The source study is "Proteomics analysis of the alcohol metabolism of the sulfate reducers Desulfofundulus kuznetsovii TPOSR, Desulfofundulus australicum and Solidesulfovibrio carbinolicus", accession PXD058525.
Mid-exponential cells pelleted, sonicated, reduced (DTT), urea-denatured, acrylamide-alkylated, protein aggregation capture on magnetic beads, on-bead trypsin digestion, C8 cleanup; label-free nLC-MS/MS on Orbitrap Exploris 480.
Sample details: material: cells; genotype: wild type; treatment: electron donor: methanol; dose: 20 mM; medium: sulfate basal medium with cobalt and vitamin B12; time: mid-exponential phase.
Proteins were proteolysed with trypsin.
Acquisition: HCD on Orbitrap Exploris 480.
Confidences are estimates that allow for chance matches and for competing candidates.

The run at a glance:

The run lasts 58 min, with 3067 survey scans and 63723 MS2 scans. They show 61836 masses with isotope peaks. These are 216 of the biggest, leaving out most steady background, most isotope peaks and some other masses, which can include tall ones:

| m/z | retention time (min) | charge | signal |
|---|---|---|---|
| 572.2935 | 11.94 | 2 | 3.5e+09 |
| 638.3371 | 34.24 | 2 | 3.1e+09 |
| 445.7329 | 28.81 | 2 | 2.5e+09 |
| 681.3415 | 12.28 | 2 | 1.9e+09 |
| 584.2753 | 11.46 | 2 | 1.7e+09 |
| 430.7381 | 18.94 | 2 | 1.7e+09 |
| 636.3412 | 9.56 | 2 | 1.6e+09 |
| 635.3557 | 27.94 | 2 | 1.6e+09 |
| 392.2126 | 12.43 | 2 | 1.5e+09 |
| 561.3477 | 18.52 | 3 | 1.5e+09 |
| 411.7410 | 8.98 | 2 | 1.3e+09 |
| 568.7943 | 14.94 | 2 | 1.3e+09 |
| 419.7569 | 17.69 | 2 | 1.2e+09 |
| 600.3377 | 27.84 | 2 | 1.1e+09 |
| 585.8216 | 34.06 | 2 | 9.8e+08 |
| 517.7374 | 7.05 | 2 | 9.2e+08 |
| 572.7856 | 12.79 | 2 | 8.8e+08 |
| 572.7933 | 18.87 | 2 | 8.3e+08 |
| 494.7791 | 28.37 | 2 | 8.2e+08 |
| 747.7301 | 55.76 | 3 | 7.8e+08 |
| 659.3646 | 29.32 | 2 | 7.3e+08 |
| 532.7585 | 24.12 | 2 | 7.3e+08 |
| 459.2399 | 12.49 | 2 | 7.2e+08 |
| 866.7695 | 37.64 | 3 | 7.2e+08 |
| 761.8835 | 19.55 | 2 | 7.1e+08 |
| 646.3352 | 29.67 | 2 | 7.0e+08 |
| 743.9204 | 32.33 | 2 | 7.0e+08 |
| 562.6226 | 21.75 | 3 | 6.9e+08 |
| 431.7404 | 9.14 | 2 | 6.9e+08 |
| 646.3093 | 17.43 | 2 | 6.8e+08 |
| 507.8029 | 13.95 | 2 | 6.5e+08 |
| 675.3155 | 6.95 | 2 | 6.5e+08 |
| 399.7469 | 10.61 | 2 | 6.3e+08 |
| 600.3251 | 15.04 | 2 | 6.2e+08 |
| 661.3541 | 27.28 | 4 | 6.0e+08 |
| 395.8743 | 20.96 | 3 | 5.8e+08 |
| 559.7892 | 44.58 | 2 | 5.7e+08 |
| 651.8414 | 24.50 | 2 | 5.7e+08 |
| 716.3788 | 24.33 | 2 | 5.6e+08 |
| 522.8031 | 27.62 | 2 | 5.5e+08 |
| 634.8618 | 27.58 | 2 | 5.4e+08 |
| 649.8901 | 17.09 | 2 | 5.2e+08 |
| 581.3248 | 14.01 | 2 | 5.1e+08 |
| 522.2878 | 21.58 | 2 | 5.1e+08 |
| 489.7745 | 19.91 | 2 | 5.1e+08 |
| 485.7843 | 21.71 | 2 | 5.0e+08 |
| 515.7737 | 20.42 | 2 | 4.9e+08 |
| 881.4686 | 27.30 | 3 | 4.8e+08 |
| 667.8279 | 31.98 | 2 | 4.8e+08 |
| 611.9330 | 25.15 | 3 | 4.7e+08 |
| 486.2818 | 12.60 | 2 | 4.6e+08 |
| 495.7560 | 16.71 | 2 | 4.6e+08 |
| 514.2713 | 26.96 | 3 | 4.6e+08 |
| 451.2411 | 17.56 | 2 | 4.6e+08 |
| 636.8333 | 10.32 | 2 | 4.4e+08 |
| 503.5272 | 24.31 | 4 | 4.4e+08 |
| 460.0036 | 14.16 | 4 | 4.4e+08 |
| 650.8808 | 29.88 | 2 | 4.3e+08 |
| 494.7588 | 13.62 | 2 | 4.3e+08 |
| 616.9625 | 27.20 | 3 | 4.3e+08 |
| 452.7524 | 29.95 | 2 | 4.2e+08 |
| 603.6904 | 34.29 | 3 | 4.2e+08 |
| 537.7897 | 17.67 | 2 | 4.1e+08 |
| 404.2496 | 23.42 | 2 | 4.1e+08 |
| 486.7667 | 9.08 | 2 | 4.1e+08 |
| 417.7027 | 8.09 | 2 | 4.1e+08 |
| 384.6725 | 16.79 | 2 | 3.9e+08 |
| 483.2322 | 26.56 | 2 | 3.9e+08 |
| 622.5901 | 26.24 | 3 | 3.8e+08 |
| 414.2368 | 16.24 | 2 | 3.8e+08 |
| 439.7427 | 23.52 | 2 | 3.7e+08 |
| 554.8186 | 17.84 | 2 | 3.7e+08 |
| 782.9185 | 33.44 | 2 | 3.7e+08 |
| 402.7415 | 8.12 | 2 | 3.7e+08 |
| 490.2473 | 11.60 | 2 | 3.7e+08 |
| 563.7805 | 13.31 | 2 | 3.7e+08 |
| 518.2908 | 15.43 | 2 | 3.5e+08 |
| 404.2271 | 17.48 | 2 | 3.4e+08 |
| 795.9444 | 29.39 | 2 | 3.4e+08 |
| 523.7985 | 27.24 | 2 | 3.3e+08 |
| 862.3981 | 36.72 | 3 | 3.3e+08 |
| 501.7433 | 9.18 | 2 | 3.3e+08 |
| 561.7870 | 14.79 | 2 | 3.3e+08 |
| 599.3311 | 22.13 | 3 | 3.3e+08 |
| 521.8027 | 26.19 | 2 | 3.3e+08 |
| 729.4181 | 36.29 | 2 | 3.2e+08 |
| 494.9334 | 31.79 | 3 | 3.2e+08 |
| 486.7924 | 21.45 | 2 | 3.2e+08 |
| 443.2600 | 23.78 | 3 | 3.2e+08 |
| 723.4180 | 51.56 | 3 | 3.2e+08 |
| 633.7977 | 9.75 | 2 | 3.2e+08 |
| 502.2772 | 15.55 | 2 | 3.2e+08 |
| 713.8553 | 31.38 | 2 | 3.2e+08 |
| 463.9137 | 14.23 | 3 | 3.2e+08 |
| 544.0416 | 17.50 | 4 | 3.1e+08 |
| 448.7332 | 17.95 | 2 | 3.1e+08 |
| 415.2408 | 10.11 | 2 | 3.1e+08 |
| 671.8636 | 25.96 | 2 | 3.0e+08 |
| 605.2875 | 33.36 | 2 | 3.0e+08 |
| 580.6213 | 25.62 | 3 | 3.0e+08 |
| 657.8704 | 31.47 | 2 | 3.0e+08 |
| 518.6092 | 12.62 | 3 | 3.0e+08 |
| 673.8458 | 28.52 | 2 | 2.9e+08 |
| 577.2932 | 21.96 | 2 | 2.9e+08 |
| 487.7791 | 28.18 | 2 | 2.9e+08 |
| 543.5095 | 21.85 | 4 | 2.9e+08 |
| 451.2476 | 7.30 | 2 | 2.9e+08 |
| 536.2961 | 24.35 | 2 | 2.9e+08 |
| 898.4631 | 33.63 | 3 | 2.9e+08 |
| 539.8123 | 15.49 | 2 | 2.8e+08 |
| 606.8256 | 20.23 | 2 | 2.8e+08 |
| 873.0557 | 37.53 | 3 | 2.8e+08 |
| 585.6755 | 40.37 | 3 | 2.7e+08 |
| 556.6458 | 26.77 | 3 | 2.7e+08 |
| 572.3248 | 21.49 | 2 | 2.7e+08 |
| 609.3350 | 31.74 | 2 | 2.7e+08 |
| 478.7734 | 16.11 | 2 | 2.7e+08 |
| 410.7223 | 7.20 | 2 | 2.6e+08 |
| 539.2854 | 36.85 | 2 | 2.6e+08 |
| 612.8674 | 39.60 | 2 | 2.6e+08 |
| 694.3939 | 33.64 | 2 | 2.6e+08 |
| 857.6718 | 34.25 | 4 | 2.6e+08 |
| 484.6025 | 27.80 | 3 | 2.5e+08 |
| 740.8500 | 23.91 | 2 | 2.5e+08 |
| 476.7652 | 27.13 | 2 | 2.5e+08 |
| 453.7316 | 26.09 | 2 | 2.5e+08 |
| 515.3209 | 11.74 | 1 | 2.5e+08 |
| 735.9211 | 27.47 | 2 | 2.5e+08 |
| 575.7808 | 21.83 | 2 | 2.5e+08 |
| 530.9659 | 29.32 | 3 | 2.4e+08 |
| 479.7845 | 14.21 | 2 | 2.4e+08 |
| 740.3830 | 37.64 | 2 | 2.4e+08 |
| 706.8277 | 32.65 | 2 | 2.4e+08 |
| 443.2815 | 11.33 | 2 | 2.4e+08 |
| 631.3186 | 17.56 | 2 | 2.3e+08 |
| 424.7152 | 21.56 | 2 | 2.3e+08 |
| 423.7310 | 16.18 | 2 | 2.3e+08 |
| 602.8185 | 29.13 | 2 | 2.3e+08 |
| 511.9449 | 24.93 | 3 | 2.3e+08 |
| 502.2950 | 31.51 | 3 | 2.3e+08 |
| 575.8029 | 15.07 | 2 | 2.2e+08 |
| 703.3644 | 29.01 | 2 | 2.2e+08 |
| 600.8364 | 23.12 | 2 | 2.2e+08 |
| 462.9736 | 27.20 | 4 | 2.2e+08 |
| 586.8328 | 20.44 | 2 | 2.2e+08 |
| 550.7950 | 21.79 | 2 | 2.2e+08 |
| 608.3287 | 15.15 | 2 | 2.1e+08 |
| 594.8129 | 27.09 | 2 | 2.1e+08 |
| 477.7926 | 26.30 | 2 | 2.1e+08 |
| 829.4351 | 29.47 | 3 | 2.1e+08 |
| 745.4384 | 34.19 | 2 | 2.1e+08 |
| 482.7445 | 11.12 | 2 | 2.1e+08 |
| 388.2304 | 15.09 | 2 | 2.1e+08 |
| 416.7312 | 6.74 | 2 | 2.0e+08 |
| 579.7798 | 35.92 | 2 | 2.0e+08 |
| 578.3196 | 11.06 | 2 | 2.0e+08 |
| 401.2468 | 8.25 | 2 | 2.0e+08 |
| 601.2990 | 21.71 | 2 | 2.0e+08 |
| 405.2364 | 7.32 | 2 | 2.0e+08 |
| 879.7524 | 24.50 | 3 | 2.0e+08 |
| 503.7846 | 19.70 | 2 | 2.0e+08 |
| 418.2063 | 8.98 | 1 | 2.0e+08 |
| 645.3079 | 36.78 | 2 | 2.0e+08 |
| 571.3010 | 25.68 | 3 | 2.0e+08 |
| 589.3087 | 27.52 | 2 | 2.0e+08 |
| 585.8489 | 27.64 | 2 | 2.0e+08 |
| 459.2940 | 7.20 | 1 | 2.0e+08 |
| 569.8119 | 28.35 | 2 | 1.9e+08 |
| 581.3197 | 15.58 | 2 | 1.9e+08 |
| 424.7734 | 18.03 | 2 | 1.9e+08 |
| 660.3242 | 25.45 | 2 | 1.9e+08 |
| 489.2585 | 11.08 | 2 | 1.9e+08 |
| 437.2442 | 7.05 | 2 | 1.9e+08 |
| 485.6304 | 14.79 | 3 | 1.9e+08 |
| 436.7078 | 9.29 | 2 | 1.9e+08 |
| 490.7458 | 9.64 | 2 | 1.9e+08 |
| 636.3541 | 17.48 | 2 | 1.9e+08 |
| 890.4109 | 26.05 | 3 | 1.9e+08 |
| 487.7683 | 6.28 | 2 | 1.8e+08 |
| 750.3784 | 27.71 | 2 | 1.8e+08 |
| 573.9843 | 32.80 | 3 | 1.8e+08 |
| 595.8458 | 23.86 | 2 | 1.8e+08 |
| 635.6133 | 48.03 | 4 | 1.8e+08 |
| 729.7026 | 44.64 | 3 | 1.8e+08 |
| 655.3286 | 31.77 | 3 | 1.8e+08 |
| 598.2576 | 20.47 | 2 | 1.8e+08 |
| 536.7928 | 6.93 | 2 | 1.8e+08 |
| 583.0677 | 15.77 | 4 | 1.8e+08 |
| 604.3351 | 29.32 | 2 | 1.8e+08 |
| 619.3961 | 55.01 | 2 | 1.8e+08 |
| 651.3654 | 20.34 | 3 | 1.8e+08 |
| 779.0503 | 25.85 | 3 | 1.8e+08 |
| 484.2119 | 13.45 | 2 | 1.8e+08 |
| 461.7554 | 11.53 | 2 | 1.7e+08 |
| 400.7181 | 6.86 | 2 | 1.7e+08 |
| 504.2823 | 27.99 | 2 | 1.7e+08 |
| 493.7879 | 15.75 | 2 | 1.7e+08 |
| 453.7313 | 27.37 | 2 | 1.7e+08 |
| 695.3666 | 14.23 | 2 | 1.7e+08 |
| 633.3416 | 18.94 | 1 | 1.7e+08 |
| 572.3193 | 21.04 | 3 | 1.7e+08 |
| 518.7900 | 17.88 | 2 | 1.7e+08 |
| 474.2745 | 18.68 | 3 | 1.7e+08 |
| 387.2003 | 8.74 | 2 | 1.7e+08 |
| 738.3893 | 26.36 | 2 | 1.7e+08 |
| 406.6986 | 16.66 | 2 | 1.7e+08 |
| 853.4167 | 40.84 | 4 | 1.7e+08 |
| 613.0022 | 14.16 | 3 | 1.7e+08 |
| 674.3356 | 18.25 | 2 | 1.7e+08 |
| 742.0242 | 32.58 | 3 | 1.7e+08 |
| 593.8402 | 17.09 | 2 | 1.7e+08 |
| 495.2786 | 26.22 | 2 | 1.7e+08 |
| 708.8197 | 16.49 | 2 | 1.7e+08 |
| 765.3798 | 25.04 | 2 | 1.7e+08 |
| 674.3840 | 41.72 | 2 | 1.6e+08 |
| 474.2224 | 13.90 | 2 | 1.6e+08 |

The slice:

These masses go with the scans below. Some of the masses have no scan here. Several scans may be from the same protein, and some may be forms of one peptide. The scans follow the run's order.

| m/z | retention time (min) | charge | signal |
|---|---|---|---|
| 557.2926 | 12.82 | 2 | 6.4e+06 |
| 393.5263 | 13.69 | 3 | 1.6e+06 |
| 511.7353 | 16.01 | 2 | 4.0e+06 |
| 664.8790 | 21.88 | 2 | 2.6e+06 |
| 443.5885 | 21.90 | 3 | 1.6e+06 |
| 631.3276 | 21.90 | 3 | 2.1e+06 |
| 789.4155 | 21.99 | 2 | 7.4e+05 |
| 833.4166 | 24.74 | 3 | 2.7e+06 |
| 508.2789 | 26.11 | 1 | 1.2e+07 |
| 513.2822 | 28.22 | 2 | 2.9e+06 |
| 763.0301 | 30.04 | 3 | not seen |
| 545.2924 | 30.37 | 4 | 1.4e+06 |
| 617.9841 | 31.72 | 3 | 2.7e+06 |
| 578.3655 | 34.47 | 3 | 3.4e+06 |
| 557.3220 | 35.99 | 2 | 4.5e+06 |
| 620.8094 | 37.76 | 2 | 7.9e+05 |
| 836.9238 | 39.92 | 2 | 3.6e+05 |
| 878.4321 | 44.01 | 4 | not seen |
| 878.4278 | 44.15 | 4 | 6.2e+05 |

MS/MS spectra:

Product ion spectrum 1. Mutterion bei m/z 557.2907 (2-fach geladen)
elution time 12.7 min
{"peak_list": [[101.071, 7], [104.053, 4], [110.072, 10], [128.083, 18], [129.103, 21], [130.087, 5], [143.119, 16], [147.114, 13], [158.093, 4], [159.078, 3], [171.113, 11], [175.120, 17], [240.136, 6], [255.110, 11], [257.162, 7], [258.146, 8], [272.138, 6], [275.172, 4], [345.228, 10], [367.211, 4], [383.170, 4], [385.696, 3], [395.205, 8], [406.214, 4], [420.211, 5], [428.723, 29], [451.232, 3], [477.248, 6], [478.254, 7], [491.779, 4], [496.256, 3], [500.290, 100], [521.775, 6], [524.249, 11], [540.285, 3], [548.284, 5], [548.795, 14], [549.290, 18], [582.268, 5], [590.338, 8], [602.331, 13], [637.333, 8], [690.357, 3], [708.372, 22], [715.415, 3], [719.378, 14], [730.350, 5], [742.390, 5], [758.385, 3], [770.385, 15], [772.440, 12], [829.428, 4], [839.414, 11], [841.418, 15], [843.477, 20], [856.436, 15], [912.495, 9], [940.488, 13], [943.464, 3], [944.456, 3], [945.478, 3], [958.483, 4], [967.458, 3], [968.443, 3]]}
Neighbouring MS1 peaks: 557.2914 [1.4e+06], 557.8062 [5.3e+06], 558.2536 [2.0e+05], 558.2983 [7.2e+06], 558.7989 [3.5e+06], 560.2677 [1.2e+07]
Peak assignments:
Q immonium	101.071
M immonium	104.053
H immonium	110.072
y1-H2O	129.103
y1-NH3	130.087
y1	147.114
b2	159.078
b3-H2O	240.136
y2-H2O	257.162
b3	258.146
y2	275.172
a4	367.211
b4	395.205
y3	406.214
b8++	420.211
y7++	428.723
int HEIA	451.232
y4	477.248
y8++	478.254
a5	496.256
y9++	521.775
b5	524.249
precursor-H2O++	548.284
y5	590.338
b6	637.333
b7-H2O	690.357
b7	708.372
y6	719.378
b8	839.414
y7	856.436
Top hit: ASVHEIAMQK, 0.99
From: HlyD family secretion protein (C3Y92_18950, A0A4P6HPH9, Solidesulfovibrio carbinolicus)
Another precursor seems to contribute: DRAGLGAEAVR (2+, m/z 557.81): y1 175.120, b2 272.138, y3 345.228, y6 602.331, y7 715.415, b8 770.385, y8 772.440, b9 841.418, y9 843.477, b10 940.488

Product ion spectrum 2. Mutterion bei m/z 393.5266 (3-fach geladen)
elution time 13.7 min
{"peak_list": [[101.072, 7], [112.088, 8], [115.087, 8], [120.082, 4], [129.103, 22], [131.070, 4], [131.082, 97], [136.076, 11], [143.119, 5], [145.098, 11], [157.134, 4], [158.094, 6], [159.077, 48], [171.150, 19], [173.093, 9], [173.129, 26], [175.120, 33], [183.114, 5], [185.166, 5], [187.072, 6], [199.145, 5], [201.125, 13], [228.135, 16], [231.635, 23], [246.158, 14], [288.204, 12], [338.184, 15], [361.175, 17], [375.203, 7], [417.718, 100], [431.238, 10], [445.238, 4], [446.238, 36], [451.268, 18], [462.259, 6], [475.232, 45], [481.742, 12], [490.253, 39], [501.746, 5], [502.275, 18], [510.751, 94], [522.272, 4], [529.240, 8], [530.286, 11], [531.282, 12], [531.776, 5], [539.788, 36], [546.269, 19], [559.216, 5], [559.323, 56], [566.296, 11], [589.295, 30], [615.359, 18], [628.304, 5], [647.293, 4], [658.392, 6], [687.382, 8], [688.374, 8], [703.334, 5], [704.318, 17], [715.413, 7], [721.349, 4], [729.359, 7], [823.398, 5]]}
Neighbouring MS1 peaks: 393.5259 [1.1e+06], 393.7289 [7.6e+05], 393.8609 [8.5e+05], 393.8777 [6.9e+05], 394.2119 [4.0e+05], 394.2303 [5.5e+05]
Peak assignments:
R-NH3 immonium	112.088
a2	131.082
y1-NH3	158.094
b2	159.077
y1	175.120
int AD	187.072
y3++	231.635
y6++	361.175
y7++	417.718
y3-NH3	445.238
y3	462.259
y8++	475.232
y9-H2O++	501.746
y9++	510.751
y10++	546.269
y5-NH3	647.293
y6-H2O	703.334
y6-NH3	704.318
y6	721.349
Top hit: SAADLGSDMRR, 0.99
From: HlyD family secretion protein (C3Y92_18950, A0A4P6HPH9, Solidesulfovibrio carbinolicus)
Another precursor seems to contribute: TVREQDLYR (3+, m/z 393.88): b2 201.125, y2 338.184, y3 451.268, y4 566.296, b6 729.359, y6 823.398

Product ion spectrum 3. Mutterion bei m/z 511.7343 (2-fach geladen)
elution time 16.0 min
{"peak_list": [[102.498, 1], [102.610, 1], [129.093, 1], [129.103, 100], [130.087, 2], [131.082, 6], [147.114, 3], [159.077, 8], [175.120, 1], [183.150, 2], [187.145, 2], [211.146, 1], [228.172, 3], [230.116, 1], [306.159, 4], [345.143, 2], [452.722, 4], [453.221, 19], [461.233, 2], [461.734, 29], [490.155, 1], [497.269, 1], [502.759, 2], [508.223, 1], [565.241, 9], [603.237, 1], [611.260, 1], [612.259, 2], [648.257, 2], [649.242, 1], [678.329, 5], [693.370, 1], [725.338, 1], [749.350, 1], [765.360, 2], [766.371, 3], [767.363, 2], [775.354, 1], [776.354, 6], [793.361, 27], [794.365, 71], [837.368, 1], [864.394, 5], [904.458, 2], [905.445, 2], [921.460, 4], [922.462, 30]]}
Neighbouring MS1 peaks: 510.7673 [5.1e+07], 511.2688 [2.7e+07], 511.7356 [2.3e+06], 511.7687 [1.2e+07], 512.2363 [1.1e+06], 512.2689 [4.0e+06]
Compared with scan 2, this peptide measures about 156.10 Da lighter. The peaks in common include scan 2's b2 and y1. Shifted by that mass: that scan's y3 to 306.159 (y2 here), y6 to 565.241 (y5 here).
Peak assignments:
a2	131.082
b2	159.077
y1	175.120
b3	230.116
y2	306.159
b4	345.143
y4	508.223
y5	565.241
y6	678.329
y7-H2O	775.354
y7	793.361
y8	864.394
Top hit: SAADLGSDMR, 0.99
From: HlyD family secretion protein (C3Y92_18950, A0A4P6HPH9, Solidesulfovibrio carbinolicus)

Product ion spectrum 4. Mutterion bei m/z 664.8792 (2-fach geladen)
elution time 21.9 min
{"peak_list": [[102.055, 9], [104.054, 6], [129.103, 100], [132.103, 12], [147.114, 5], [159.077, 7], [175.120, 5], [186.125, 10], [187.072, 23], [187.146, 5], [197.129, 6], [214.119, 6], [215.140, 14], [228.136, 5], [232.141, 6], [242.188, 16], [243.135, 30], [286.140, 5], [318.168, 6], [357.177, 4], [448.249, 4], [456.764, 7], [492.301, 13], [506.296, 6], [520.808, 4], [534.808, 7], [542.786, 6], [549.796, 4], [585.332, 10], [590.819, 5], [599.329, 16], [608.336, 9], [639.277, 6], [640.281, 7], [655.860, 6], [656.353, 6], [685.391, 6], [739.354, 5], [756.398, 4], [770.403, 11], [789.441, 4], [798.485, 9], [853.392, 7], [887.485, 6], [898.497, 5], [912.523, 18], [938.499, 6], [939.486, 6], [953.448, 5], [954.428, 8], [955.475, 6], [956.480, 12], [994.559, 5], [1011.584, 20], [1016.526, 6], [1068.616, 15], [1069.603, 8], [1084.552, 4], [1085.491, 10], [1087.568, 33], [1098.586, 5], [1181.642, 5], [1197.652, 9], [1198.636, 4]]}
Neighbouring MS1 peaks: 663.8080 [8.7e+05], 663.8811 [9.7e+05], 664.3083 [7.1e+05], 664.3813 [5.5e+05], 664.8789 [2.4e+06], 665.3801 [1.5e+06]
Peak assignments:
E immonium	102.055
y1	132.103
int GE-CO	159.077
int NV-CO	186.125
int GE	187.072
int NV	214.119
int IN	228.136
b2	242.188
y2-H2O	243.135
int VGE	286.140
y3	318.168
b8-NH3++	448.249
b8++	456.764
b9++	506.296
b10++	534.808
b11-NH3++	590.819
b11++	599.329
y11++	608.336
b6	685.391
b7	798.485
y8	887.485
b8	912.523
b9-NH3	994.559
b9	1011.584
y9	1016.526
b10	1068.616
y10	1087.568
b11	1197.652
y11-NH3	1198.636
Top hit: IKAEKDINVGEL, 0.99
From: Exonuclease V subunit alpha (C3Y92_18995, A0A4V0YRB4, Solidesulfovibrio carbinolicus)

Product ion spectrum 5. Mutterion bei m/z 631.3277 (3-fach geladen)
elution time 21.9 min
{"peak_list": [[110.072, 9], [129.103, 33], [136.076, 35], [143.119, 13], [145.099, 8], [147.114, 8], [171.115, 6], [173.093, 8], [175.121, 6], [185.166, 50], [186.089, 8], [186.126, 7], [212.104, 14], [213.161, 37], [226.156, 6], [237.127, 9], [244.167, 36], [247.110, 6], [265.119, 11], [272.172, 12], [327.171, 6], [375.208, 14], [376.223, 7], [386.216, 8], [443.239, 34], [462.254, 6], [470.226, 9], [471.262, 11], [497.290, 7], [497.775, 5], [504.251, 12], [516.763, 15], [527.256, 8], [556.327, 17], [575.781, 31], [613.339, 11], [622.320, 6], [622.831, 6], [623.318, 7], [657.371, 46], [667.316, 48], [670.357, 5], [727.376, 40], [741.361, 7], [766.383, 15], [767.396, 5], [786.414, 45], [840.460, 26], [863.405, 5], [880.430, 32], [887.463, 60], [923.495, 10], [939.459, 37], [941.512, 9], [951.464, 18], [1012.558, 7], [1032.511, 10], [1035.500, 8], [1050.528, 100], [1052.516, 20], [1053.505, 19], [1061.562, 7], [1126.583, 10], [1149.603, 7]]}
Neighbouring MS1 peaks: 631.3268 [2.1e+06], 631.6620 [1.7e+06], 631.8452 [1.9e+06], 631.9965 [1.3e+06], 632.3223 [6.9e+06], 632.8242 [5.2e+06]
Peak assignments:
y1-H2O	129.103
Y immonium	136.076
y1	147.114
y2-H2O	226.156
y2	244.167
b7-NH3++	327.171
y3	375.208
b10-H2O++	462.254
b10++	471.262
b11-H2O++	497.775
y4	504.251
b13++	613.339
y5	667.316
b7	670.357
b8	727.376
y6	766.383
b9	840.460
y7-NH3	863.405
y7	880.430
b10-H2O	923.495
b10	941.512
y8	951.464
b11	1012.558
y9-NH3	1035.500
y9	1052.516
b12	1126.583
Top hit: KAPTQGSGITANVYEMPK, 0.99
From: HlyD family secretion protein (C3Y92_18950, A0A4P6HPH9, Solidesulfovibrio carbinolicus)

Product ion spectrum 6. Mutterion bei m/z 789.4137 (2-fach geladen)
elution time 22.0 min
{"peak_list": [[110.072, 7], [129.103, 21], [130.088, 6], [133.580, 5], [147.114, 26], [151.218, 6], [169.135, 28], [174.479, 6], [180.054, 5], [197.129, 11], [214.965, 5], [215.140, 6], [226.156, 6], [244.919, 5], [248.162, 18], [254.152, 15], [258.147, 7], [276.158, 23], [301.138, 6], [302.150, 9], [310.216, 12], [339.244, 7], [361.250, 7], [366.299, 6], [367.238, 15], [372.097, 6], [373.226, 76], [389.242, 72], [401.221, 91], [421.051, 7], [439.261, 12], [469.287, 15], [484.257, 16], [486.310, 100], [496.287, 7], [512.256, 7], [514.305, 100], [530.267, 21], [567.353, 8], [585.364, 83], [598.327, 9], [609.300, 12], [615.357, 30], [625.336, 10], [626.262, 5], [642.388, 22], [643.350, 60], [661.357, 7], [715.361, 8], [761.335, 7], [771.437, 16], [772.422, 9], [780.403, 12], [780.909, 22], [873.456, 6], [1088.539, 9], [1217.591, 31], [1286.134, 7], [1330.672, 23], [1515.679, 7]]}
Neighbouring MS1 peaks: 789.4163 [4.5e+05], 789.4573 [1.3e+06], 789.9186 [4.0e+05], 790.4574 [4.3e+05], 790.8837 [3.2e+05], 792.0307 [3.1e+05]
Peak assignments:
y1-H2O	129.103
y1-NH3	130.088
y1	147.114
y2	248.162
y3	361.250
b10++	609.300
precursor-H2O++	780.403
precursor-NH3++	780.909
b7	873.456
b9	1088.539
b10	1217.591
b11	1330.672
Top hit: MRELIETSQELTK, 0.90
From: Periplasmic heavy metal sensor (C3Y92_01975, A0A4P6HI82, Solidesulfovibrio carbinolicus)

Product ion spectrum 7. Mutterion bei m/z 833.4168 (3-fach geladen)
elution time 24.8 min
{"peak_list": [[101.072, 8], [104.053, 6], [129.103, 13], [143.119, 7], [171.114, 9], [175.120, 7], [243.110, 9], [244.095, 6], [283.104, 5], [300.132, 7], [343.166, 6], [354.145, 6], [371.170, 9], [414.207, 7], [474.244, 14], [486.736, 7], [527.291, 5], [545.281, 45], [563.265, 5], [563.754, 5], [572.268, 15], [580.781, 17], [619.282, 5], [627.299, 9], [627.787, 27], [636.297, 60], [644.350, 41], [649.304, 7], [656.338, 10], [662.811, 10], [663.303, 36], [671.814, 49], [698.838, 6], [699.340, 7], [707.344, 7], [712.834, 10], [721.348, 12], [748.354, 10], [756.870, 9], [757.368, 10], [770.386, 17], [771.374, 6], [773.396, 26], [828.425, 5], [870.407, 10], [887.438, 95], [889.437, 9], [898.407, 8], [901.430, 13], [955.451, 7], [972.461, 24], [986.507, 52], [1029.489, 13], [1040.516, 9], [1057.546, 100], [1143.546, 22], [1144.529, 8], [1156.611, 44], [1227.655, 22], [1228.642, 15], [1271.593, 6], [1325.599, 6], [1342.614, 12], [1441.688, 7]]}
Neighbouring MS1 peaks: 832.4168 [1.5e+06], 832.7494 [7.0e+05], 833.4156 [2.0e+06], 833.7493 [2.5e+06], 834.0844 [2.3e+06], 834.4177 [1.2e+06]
Peak assignments:
a1	101.072
M immonium	104.053
int AV-CO	143.119
int AV	171.114
y1	175.120
int NQ	243.110
int EN	244.095
int GNQ	300.132
int VNE	343.166
int AGNQ	371.170
b3	414.207
y4	474.244
b8++	486.736
b4	527.291
y5	545.281
b10-H2O++	563.265
b10-NH3++	563.754
b10++	572.268
b11-H2O++	627.299
b11-NH3++	627.787
b11++	636.297
y6	644.350
b5	656.338
b12-H2O++	662.811
b12-NH3++	663.303
b12++	671.814
b13-NH3++	712.834
b13++	721.348
b14-NH3++	748.354
b14++	756.870
b14++ isotope	757.368
b6	770.386
y7	773.396
y8-NH3	870.407
y8	887.438
b7	901.430
b8	972.461
y9	986.507
b9	1029.489
y10-NH3	1040.516
y10	1057.546
y11	1156.611
y12	1227.655
b11	1271.593
b12-NH3	1325.599
b12	1342.614
b13	1441.688
Top hit: QRELENMAGNQAVAVNEVANNAR, 0.99
From: HlyD family secretion protein (C3Y92_18950, A0A4P6HPH9, Solidesulfovibrio carbinolicus)

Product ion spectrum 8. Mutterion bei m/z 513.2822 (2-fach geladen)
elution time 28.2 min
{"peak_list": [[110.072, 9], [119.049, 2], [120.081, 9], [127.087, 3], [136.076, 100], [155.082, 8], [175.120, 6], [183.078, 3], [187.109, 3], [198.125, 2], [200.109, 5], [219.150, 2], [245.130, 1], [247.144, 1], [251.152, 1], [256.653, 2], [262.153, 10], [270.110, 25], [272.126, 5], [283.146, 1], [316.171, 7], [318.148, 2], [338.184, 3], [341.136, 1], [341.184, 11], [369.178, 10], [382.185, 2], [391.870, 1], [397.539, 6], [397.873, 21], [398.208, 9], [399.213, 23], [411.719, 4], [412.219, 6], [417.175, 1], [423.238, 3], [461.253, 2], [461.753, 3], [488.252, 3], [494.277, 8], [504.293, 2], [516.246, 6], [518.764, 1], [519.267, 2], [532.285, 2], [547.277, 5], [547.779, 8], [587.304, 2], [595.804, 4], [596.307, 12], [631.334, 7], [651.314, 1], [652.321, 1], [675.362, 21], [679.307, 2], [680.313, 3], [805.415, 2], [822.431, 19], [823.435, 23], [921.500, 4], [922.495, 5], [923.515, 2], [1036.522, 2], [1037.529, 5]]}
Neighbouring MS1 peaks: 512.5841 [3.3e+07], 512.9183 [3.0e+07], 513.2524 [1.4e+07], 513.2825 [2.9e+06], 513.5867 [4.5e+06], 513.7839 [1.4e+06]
Peak assignments: no assignments
Top hit: unidentified

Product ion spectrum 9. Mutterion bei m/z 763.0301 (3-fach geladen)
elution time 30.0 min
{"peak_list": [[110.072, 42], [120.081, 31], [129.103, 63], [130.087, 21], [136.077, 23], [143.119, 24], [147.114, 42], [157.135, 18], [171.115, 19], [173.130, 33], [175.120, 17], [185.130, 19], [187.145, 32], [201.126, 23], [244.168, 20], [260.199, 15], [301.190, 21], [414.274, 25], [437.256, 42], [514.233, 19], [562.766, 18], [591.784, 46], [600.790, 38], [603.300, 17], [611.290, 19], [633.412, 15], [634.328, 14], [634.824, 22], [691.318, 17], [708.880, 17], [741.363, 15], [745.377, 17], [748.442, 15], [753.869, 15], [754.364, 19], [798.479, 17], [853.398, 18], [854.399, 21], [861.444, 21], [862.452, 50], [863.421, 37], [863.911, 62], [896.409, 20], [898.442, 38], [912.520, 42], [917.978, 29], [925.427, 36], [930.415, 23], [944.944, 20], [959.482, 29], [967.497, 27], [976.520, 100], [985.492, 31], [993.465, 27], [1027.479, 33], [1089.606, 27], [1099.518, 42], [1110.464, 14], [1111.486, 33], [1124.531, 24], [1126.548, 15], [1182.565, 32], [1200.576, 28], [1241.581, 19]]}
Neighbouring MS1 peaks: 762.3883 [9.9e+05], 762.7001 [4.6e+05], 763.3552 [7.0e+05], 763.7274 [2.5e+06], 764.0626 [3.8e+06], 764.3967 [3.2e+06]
Peak assignments:
H immonium	110.072
F immonium	120.081
y1	175.120
y9++	514.233
y10++	562.766
y5	603.300
y11++	611.290
y17++	896.409
y8	930.415
y18++	944.944
y19++	993.465
y9	1027.479
y10	1124.531
Top hit: FGPPPPPDGFGPPPPDDFGSHR, 0.90
From: Periplasmic heavy metal sensor (C3Y92_01975, A0A4P6HI82, Solidesulfovibrio carbinolicus)

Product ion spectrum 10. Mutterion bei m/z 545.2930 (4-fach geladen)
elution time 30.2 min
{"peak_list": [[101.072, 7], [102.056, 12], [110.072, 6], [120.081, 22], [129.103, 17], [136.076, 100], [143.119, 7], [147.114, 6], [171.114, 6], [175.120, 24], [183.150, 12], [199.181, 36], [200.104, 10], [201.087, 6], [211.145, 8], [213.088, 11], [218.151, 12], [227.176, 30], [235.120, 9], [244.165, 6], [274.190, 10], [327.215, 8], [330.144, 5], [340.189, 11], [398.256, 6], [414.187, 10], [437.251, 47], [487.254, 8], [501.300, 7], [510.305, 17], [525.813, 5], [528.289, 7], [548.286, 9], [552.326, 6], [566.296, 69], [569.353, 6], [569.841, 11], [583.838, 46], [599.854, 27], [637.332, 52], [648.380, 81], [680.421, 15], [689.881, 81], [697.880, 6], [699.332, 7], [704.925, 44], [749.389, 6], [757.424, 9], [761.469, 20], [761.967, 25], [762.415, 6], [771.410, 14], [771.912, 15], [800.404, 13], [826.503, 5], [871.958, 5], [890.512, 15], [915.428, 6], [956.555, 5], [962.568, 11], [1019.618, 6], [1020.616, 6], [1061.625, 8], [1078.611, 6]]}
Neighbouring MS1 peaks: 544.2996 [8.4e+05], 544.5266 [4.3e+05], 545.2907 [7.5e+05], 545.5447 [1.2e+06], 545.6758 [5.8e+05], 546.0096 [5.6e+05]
Peak assignments:
E immonium	102.056
F immonium	120.081
Y immonium	136.076
a2	143.119
b2	171.114
y1	175.120
int PL-CO	183.150
int AE	201.087
int PL	211.145
int PD	213.088
y2	274.190
b3	327.215
int PLE	340.189
b4	398.256
y3	437.251
int PLEF	487.254
b10-H2O++	501.300
b10++	510.305
y4-H2O	548.286
b6	552.326
y4	566.296
b11++	583.838
y5	637.332
b7	680.421
b13++	689.881
b14-H2O++	762.415
b14++	771.410
b14++ isotope	771.912
y6	800.404
y7	915.428
b10	1019.618
b10 isotope	1020.616
Top hit: GLRAPGKPLEFPDYAEYVR, 0.99
From: Exonuclease V subunit alpha (C3Y92_18995, A0A4V0YRB4, Solidesulfovibrio carbinolicus)

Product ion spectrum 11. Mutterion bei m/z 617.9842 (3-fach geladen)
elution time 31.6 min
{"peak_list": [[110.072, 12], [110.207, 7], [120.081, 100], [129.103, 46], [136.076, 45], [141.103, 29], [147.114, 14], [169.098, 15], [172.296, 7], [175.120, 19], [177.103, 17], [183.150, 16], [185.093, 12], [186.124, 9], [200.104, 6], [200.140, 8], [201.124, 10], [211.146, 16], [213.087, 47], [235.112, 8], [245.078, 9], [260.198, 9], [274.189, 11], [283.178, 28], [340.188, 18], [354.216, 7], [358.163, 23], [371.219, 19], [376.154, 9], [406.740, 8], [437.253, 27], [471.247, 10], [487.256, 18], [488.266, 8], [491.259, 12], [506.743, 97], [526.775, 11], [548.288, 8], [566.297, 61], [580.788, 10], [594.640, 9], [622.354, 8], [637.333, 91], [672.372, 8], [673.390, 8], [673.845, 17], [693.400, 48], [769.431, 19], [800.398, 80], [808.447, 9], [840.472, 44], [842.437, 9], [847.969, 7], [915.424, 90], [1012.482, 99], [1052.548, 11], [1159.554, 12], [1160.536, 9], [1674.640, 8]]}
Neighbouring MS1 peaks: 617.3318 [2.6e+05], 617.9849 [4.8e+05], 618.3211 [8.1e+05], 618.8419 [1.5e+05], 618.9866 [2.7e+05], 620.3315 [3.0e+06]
Compared with scan 10, the neutral mass is about 326.21 Da lighter. Recurring here: scan 10's y1, y2, y3, y4, y5, y6 and y7. Shifted by that mass, divided by the ion's charge: scan 10's b7 to 354.216 (b4 here), b10 to 693.400 (b7 here), b13++ to 526.775 (b10++ here).
Peak assignments:
F immonium	120.081
Y immonium	136.076
a2	141.103
b2	169.098
y1	175.120
int PL-CO	183.150
int PD-CO	185.093
int GK	186.124
int PL	211.146
int PD	213.087
y2	274.189
int PGK	283.178
int PLE	340.188
b4	354.216
int PDY	376.154
y3	437.253
int PLEF	487.256
y8++	506.743
b10++	526.775
y4-H2O	548.288
y4	566.297
y5	637.333
b7	693.400
y6	800.398
b8	840.472
y14++	842.437
y7	915.424
y8	1012.482
b10	1052.548
y9	1159.554
Top hit: APGKPLEFPDYAEYVR, 0.99
From: Exonuclease V subunit alpha (C3Y92_18995, A0A4V0YRB4, Solidesulfovibrio carbinolicus)

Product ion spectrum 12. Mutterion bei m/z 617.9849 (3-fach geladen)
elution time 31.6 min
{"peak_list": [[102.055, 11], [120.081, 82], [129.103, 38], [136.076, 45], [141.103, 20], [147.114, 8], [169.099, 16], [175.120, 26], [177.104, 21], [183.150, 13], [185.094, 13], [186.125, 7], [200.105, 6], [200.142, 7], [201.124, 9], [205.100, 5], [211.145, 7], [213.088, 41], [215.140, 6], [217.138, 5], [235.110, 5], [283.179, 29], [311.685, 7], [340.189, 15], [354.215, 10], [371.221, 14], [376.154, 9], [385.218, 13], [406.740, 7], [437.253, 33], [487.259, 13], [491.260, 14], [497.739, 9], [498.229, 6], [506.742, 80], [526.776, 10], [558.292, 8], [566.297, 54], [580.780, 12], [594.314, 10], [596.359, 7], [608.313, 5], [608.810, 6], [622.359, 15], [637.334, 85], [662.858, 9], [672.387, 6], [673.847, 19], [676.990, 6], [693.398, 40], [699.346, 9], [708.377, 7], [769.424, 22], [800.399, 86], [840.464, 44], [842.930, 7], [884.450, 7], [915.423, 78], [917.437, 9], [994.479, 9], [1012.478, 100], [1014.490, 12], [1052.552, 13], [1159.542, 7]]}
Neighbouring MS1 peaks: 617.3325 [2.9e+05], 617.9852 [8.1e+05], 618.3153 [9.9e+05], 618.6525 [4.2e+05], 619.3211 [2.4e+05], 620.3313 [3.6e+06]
The same precursor as scan 11 and at about the same time. Shared peaks include that scan's y3, y4, y5, y6, y7, y8, y8++ and y9.
Peak assignments:
E immonium	102.055
F immonium	120.081
Y immonium	136.076
a2	141.103
b2	169.099
y1	175.120
int PL-CO	183.150
int PD-CO	185.094
int GK	186.125
int PL	211.145
int PD	213.088
int YA	235.110
int PGK	283.179
int PLE	340.189
b4	354.215
int PDY	376.154
y3	437.253
int PLEF	487.259
y8-H2O++	497.739
y8-NH3++	498.229
y8++	506.742
b10++	526.776
y4	566.297
b11++	608.313
b11++ isotope	608.810
int PGKPLE	622.359
y5	637.334
b7	693.398
b13-H2O++	699.346
y6	800.399
b8	840.464
y7	915.423
y8-H2O	994.479
y8	1012.478
b10	1052.552
y9	1159.542
Top hit: APGKPLEFPDYAEYVR, 0.99
From: Exonuclease V subunit alpha (C3Y92_18995, A0A4V0YRB4, Solidesulfovibrio carbinolicus)

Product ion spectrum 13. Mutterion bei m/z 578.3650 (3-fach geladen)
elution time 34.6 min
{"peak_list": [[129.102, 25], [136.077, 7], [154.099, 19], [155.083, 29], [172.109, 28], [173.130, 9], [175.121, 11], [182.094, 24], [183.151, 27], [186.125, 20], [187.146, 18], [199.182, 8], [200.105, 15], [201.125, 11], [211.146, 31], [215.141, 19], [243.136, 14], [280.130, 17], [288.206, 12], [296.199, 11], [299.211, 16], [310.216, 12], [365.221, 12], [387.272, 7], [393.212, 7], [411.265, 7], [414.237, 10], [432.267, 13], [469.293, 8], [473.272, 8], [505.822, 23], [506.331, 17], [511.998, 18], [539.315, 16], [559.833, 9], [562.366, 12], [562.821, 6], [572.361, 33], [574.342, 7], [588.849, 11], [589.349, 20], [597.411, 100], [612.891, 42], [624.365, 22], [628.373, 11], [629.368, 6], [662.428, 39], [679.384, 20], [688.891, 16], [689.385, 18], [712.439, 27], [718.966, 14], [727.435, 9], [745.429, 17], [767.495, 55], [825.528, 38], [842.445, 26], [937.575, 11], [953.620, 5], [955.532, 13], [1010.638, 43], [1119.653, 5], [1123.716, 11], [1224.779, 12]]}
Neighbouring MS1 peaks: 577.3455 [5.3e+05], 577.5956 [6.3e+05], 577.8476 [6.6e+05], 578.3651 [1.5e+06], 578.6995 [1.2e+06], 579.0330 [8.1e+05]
Peak assignments:
a2	172.109
int VT-CO	173.130
y1	175.121
b2-H2O	182.094
int PL-CO	183.151
int GK	186.125
int TI-CO	187.146
b2	200.105
int VT	201.125
int PL	211.146
int TI	215.141
b3-NH3	280.130
y5++	299.211
int PLV	310.216
y3	387.272
b4-NH3	393.212
int PLVT	411.265
int GKLD	414.237
y9++	505.822
y14+++	511.998
b11-H2O++	559.833
y10++	562.366
precursor-H2O+++	572.361
y5	597.411
y11++	612.891
y12++	662.428
y6	712.439
y13++	718.966
y14++	767.495
y7	825.528
y8	953.620
y9	1010.638
b11-NH3	1119.653
y10	1123.716
y11	1224.779
Top hit: QAPLVTIGKLDPIIVR, 0.99
From: HlyD family secretion protein (C3Y92_18950, A0A4P6HPH9, Solidesulfovibrio carbinolicus)

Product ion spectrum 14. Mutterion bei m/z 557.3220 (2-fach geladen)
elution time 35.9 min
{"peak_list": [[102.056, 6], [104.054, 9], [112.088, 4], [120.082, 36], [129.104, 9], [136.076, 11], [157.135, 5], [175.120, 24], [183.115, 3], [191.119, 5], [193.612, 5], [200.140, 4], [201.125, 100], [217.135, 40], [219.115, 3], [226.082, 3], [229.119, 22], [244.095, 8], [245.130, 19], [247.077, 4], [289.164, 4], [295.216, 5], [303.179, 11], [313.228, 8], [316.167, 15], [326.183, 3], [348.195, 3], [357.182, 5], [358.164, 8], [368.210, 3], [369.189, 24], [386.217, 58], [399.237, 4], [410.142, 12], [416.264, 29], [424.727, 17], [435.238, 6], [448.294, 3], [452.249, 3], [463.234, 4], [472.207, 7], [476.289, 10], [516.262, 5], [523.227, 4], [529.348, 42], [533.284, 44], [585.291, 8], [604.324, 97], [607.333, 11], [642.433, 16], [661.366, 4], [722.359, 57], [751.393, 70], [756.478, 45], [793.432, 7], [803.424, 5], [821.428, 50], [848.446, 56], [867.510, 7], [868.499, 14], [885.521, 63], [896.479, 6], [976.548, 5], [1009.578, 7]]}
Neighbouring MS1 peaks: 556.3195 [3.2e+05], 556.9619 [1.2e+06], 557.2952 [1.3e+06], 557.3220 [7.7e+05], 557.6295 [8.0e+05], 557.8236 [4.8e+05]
Peak assignments:
E immonium	102.056
R-NH3 immonium	112.088
y1	175.120
a2	201.125
b2	229.119
y2	303.179
int IEN	357.182
b3	358.164
y3-NH3	399.237
y3	416.264
b4	472.207
y4	529.348
b5	585.291
y5	642.433
y6	756.478
y7-H2O	867.510
y7-NH3	868.499
y7	885.521
Top hit: DIENLLLQR, 0.99
From: HlyD family secretion protein (C3Y92_18950, A0A4P6HPH9, Solidesulfovibrio carbinolicus)
Another precursor seems to contribute: KALYMDVPFAFPNR (3+, m/z 556.96): b2 200.140, y2 289.164, b3 313.228, y3 386.217, b4 476.289, y4 533.284, y5 604.324, b5 607.333, b6 722.359, y6 751.393, b7 821.428, y7 848.446

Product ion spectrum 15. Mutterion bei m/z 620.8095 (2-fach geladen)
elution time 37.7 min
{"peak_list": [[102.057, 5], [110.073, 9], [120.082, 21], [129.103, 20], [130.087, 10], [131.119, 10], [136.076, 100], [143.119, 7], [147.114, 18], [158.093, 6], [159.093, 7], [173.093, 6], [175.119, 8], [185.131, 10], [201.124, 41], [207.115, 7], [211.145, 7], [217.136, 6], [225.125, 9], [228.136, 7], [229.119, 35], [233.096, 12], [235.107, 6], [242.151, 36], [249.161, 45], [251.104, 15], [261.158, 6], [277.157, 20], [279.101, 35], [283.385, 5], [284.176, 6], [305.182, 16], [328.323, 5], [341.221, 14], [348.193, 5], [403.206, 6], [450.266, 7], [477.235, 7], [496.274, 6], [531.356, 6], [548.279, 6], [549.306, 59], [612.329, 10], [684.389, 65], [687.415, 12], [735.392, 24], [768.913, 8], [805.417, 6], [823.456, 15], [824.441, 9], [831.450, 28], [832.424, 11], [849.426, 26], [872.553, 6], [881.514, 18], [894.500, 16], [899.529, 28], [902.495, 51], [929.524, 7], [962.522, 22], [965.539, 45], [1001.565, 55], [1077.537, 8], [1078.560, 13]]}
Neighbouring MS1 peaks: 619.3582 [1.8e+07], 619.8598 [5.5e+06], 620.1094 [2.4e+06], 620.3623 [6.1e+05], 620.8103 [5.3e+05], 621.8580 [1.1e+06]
Peak assignments:
F immonium	120.082
y1-H2O	129.103
y1-NH3	130.087
Y immonium	136.076
y1	147.114
W immonium	159.093
y2-NH3	201.124
a2	251.104
b2	279.101
y3	305.182
y5	549.306
y6	735.392
y7	849.426
y8	962.522
y9	1077.537
Top hit: YDINWPFSAK, 0.99
From: HlyD family secretion protein (C3Y92_18950, A0A4P6HPH9, Solidesulfovibrio carbinolicus)
Another precursor seems to contribute: YLAAYELLTGK (2+, m/z 621.35): b2 277.157, b3 348.193, y5 531.356, y8 894.500, y9 965.539

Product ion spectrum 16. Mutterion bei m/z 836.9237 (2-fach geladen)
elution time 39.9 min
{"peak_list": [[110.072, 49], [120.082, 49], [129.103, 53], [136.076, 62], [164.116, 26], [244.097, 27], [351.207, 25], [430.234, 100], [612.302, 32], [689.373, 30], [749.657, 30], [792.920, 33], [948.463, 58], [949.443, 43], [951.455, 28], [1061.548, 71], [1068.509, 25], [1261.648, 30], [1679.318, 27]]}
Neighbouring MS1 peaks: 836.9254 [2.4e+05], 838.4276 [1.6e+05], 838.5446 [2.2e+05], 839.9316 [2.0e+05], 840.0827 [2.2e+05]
Peak assignments:
F immonium	120.082
y1-H2O	129.103
b3	244.097
y4	430.234
b7	612.302
y8	948.463
y9	1061.548
y11	1261.648
Top hit: AGDPATVIFNAWPGEK, 0.90
From: HlyD family secretion protein (C3Y92_18950, A0A4P6HPH9, Solidesulfovibrio carbinolicus)

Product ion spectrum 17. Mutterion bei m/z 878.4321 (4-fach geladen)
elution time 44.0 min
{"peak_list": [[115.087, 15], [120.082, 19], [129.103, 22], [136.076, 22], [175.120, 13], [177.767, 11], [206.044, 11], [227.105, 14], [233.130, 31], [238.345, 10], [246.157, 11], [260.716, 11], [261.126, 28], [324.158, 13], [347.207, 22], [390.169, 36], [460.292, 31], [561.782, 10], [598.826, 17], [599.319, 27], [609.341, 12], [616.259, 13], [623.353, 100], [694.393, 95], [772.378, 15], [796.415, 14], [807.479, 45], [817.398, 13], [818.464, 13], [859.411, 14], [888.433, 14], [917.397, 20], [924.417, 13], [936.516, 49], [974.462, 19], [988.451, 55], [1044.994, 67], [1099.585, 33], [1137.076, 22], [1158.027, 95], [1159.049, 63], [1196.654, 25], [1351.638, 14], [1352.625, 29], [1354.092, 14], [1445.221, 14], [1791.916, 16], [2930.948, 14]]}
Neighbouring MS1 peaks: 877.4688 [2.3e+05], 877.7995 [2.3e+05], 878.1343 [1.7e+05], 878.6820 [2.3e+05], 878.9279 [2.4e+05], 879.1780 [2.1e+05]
Peak assignments:
a2	115.087
F immonium	120.082
Y immonium	136.076
y1	175.120
int PE	227.105
int PY-CO	233.130
y2	246.157
int PY	261.126
int PEP	324.158
y3	347.207
int EPY	390.169
y4	460.292
y10++	598.826
b6	599.319
y5	623.353
y6	694.393
y7	807.479
b15++	859.411
y15-H2O++	888.433
y8	936.516
b17++	988.451
b18++	1044.994
y9	1099.585
b20++	1158.027
y10	1196.654
b23++	1352.625
Top hit: AALDLDVYEGDRHDFEELPEPYELAYLTAR, 0.90
From: Exonuclease V subunit alpha (C3Y92_18995, A0A4V0YRB4, Solidesulfovibrio carbinolicus)

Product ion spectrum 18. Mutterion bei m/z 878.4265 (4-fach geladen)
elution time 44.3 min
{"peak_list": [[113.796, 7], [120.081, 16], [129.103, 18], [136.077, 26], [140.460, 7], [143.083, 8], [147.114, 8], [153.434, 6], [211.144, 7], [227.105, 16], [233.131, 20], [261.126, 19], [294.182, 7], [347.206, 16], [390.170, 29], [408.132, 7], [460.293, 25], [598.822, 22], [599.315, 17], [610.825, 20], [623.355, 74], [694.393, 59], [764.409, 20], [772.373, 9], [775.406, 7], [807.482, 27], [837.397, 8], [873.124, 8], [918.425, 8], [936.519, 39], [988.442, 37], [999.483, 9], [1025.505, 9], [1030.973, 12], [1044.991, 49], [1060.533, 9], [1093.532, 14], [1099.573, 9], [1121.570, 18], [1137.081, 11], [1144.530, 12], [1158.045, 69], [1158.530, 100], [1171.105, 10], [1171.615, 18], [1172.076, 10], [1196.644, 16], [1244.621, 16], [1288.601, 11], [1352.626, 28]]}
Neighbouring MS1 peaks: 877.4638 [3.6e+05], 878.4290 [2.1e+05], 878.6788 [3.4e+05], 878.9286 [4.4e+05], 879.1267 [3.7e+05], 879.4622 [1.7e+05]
The same precursor as scan 17 and at about the same time. The peaks in common include that scan's y4, y5, y6, y7, y8, y9, y10 and y10++.
Peak assignments:
F immonium	120.081
Y immonium	136.077
b2	143.083
int LP	211.144
int PE	227.105
int PY-CO	233.131
int PY	261.126
y3	347.206
int EPY	390.170
y4	460.293
y10++	598.822
b6	599.315
y5	623.355
y6	694.393
b20+++	772.373
y7	807.482
y8	936.519
b17++	988.442
b18++	1044.991
b19++	1093.532
y9	1099.573
b11-H2O	1144.530
b20++	1158.045
y10	1196.644
b23++	1352.626
Top hit: AALDLDVYEGDRHDFEELPEPYELAYLTAR, 0.90
From: Exonuclease V subunit alpha (C3Y92_18995, A0A4V0YRB4, Solidesulfovibrio carbinolicus)

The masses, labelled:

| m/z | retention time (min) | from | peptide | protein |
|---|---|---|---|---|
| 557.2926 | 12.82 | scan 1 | ASVHEIAMQK | HlyD family secretion protein (A0A4P6HPH9) |
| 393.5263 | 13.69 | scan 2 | SAADLGSDMRR | HlyD family secretion protein (A0A4P6HPH9) |
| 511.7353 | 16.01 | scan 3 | SAADLGSDMR | HlyD family secretion protein (A0A4P6HPH9) |
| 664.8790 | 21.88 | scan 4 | IKAEKDINVGEL | Exonuclease V subunit alpha (A0A4V0YRB4) |
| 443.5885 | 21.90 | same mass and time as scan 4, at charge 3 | IKAEKDINVGEL | Exonuclease V subunit alpha (A0A4V0YRB4) |
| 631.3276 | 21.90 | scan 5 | KAPTQGSGITANVYEMPK | HlyD family secretion protein (A0A4P6HPH9) |
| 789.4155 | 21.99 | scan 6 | MRELIETSQELTK | Periplasmic heavy metal sensor (A0A4P6HI82) |
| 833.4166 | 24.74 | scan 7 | QRELENMAGNQAVAVNEVANNAR | HlyD family secretion protein (A0A4P6HPH9) |
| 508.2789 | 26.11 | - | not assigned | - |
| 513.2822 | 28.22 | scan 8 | not assigned | - |
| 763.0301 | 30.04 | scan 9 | FGPPPPPDGFGPPPPDDFGSHR | Periplasmic heavy metal sensor (A0A4P6HI82) |
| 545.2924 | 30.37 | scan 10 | GLRAPGKPLEFPDYAEYVR | Exonuclease V subunit alpha (A0A4V0YRB4) |
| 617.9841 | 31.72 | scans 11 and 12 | APGKPLEFPDYAEYVR | Exonuclease V subunit alpha (A0A4V0YRB4) |
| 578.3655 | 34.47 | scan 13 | QAPLVTIGKLDPIIVR | HlyD family secretion protein (A0A4P6HPH9) |
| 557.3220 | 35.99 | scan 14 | DIENLLLQR | HlyD family secretion protein (A0A4P6HPH9) |
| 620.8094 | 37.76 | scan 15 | YDINWPFSAK | HlyD family secretion protein (A0A4P6HPH9) |
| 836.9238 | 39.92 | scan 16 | AGDPATVIFNAWPGEK | HlyD family secretion protein (A0A4P6HPH9) |
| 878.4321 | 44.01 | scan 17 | AALDLDVYEGDRHDFEELPEPYELAYLTAR | Exonuclease V subunit alpha (A0A4V0YRB4) |
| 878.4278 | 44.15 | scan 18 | AALDLDVYEGDRHDFEELPEPYELAYLTAR | Exonuclease V subunit alpha (A0A4V0YRB4) |

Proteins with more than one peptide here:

- Scans 1, 2, 3, 5, 7, 13, 14, 15 and 16: 9 peptides of HlyD family secretion protein (C3Y92_18950, A0A4P6HPH9, Solidesulfovibrio carbinolicus). These scans cover residues 39-48, 51-68, 75-85, 148-179, 243-268 and 271-286 of its 335 residues.
- Scans 4, 10, 11, 12, 17 and 18: 4 peptides of Exonuclease V subunit alpha (C3Y92_18995, A0A4V0YRB4, Solidesulfovibrio carbinolicus). These scans cover residues 23-41, 47-76 and 84-95 of its 95 residues.
- Scans 6 and 9: 2 peptides of Periplasmic heavy metal sensor (C3Y92_01975, A0A4P6HI82, Solidesulfovibrio carbinolicus). These scans cover residues 89-101 and 129-150 of its 259 residues.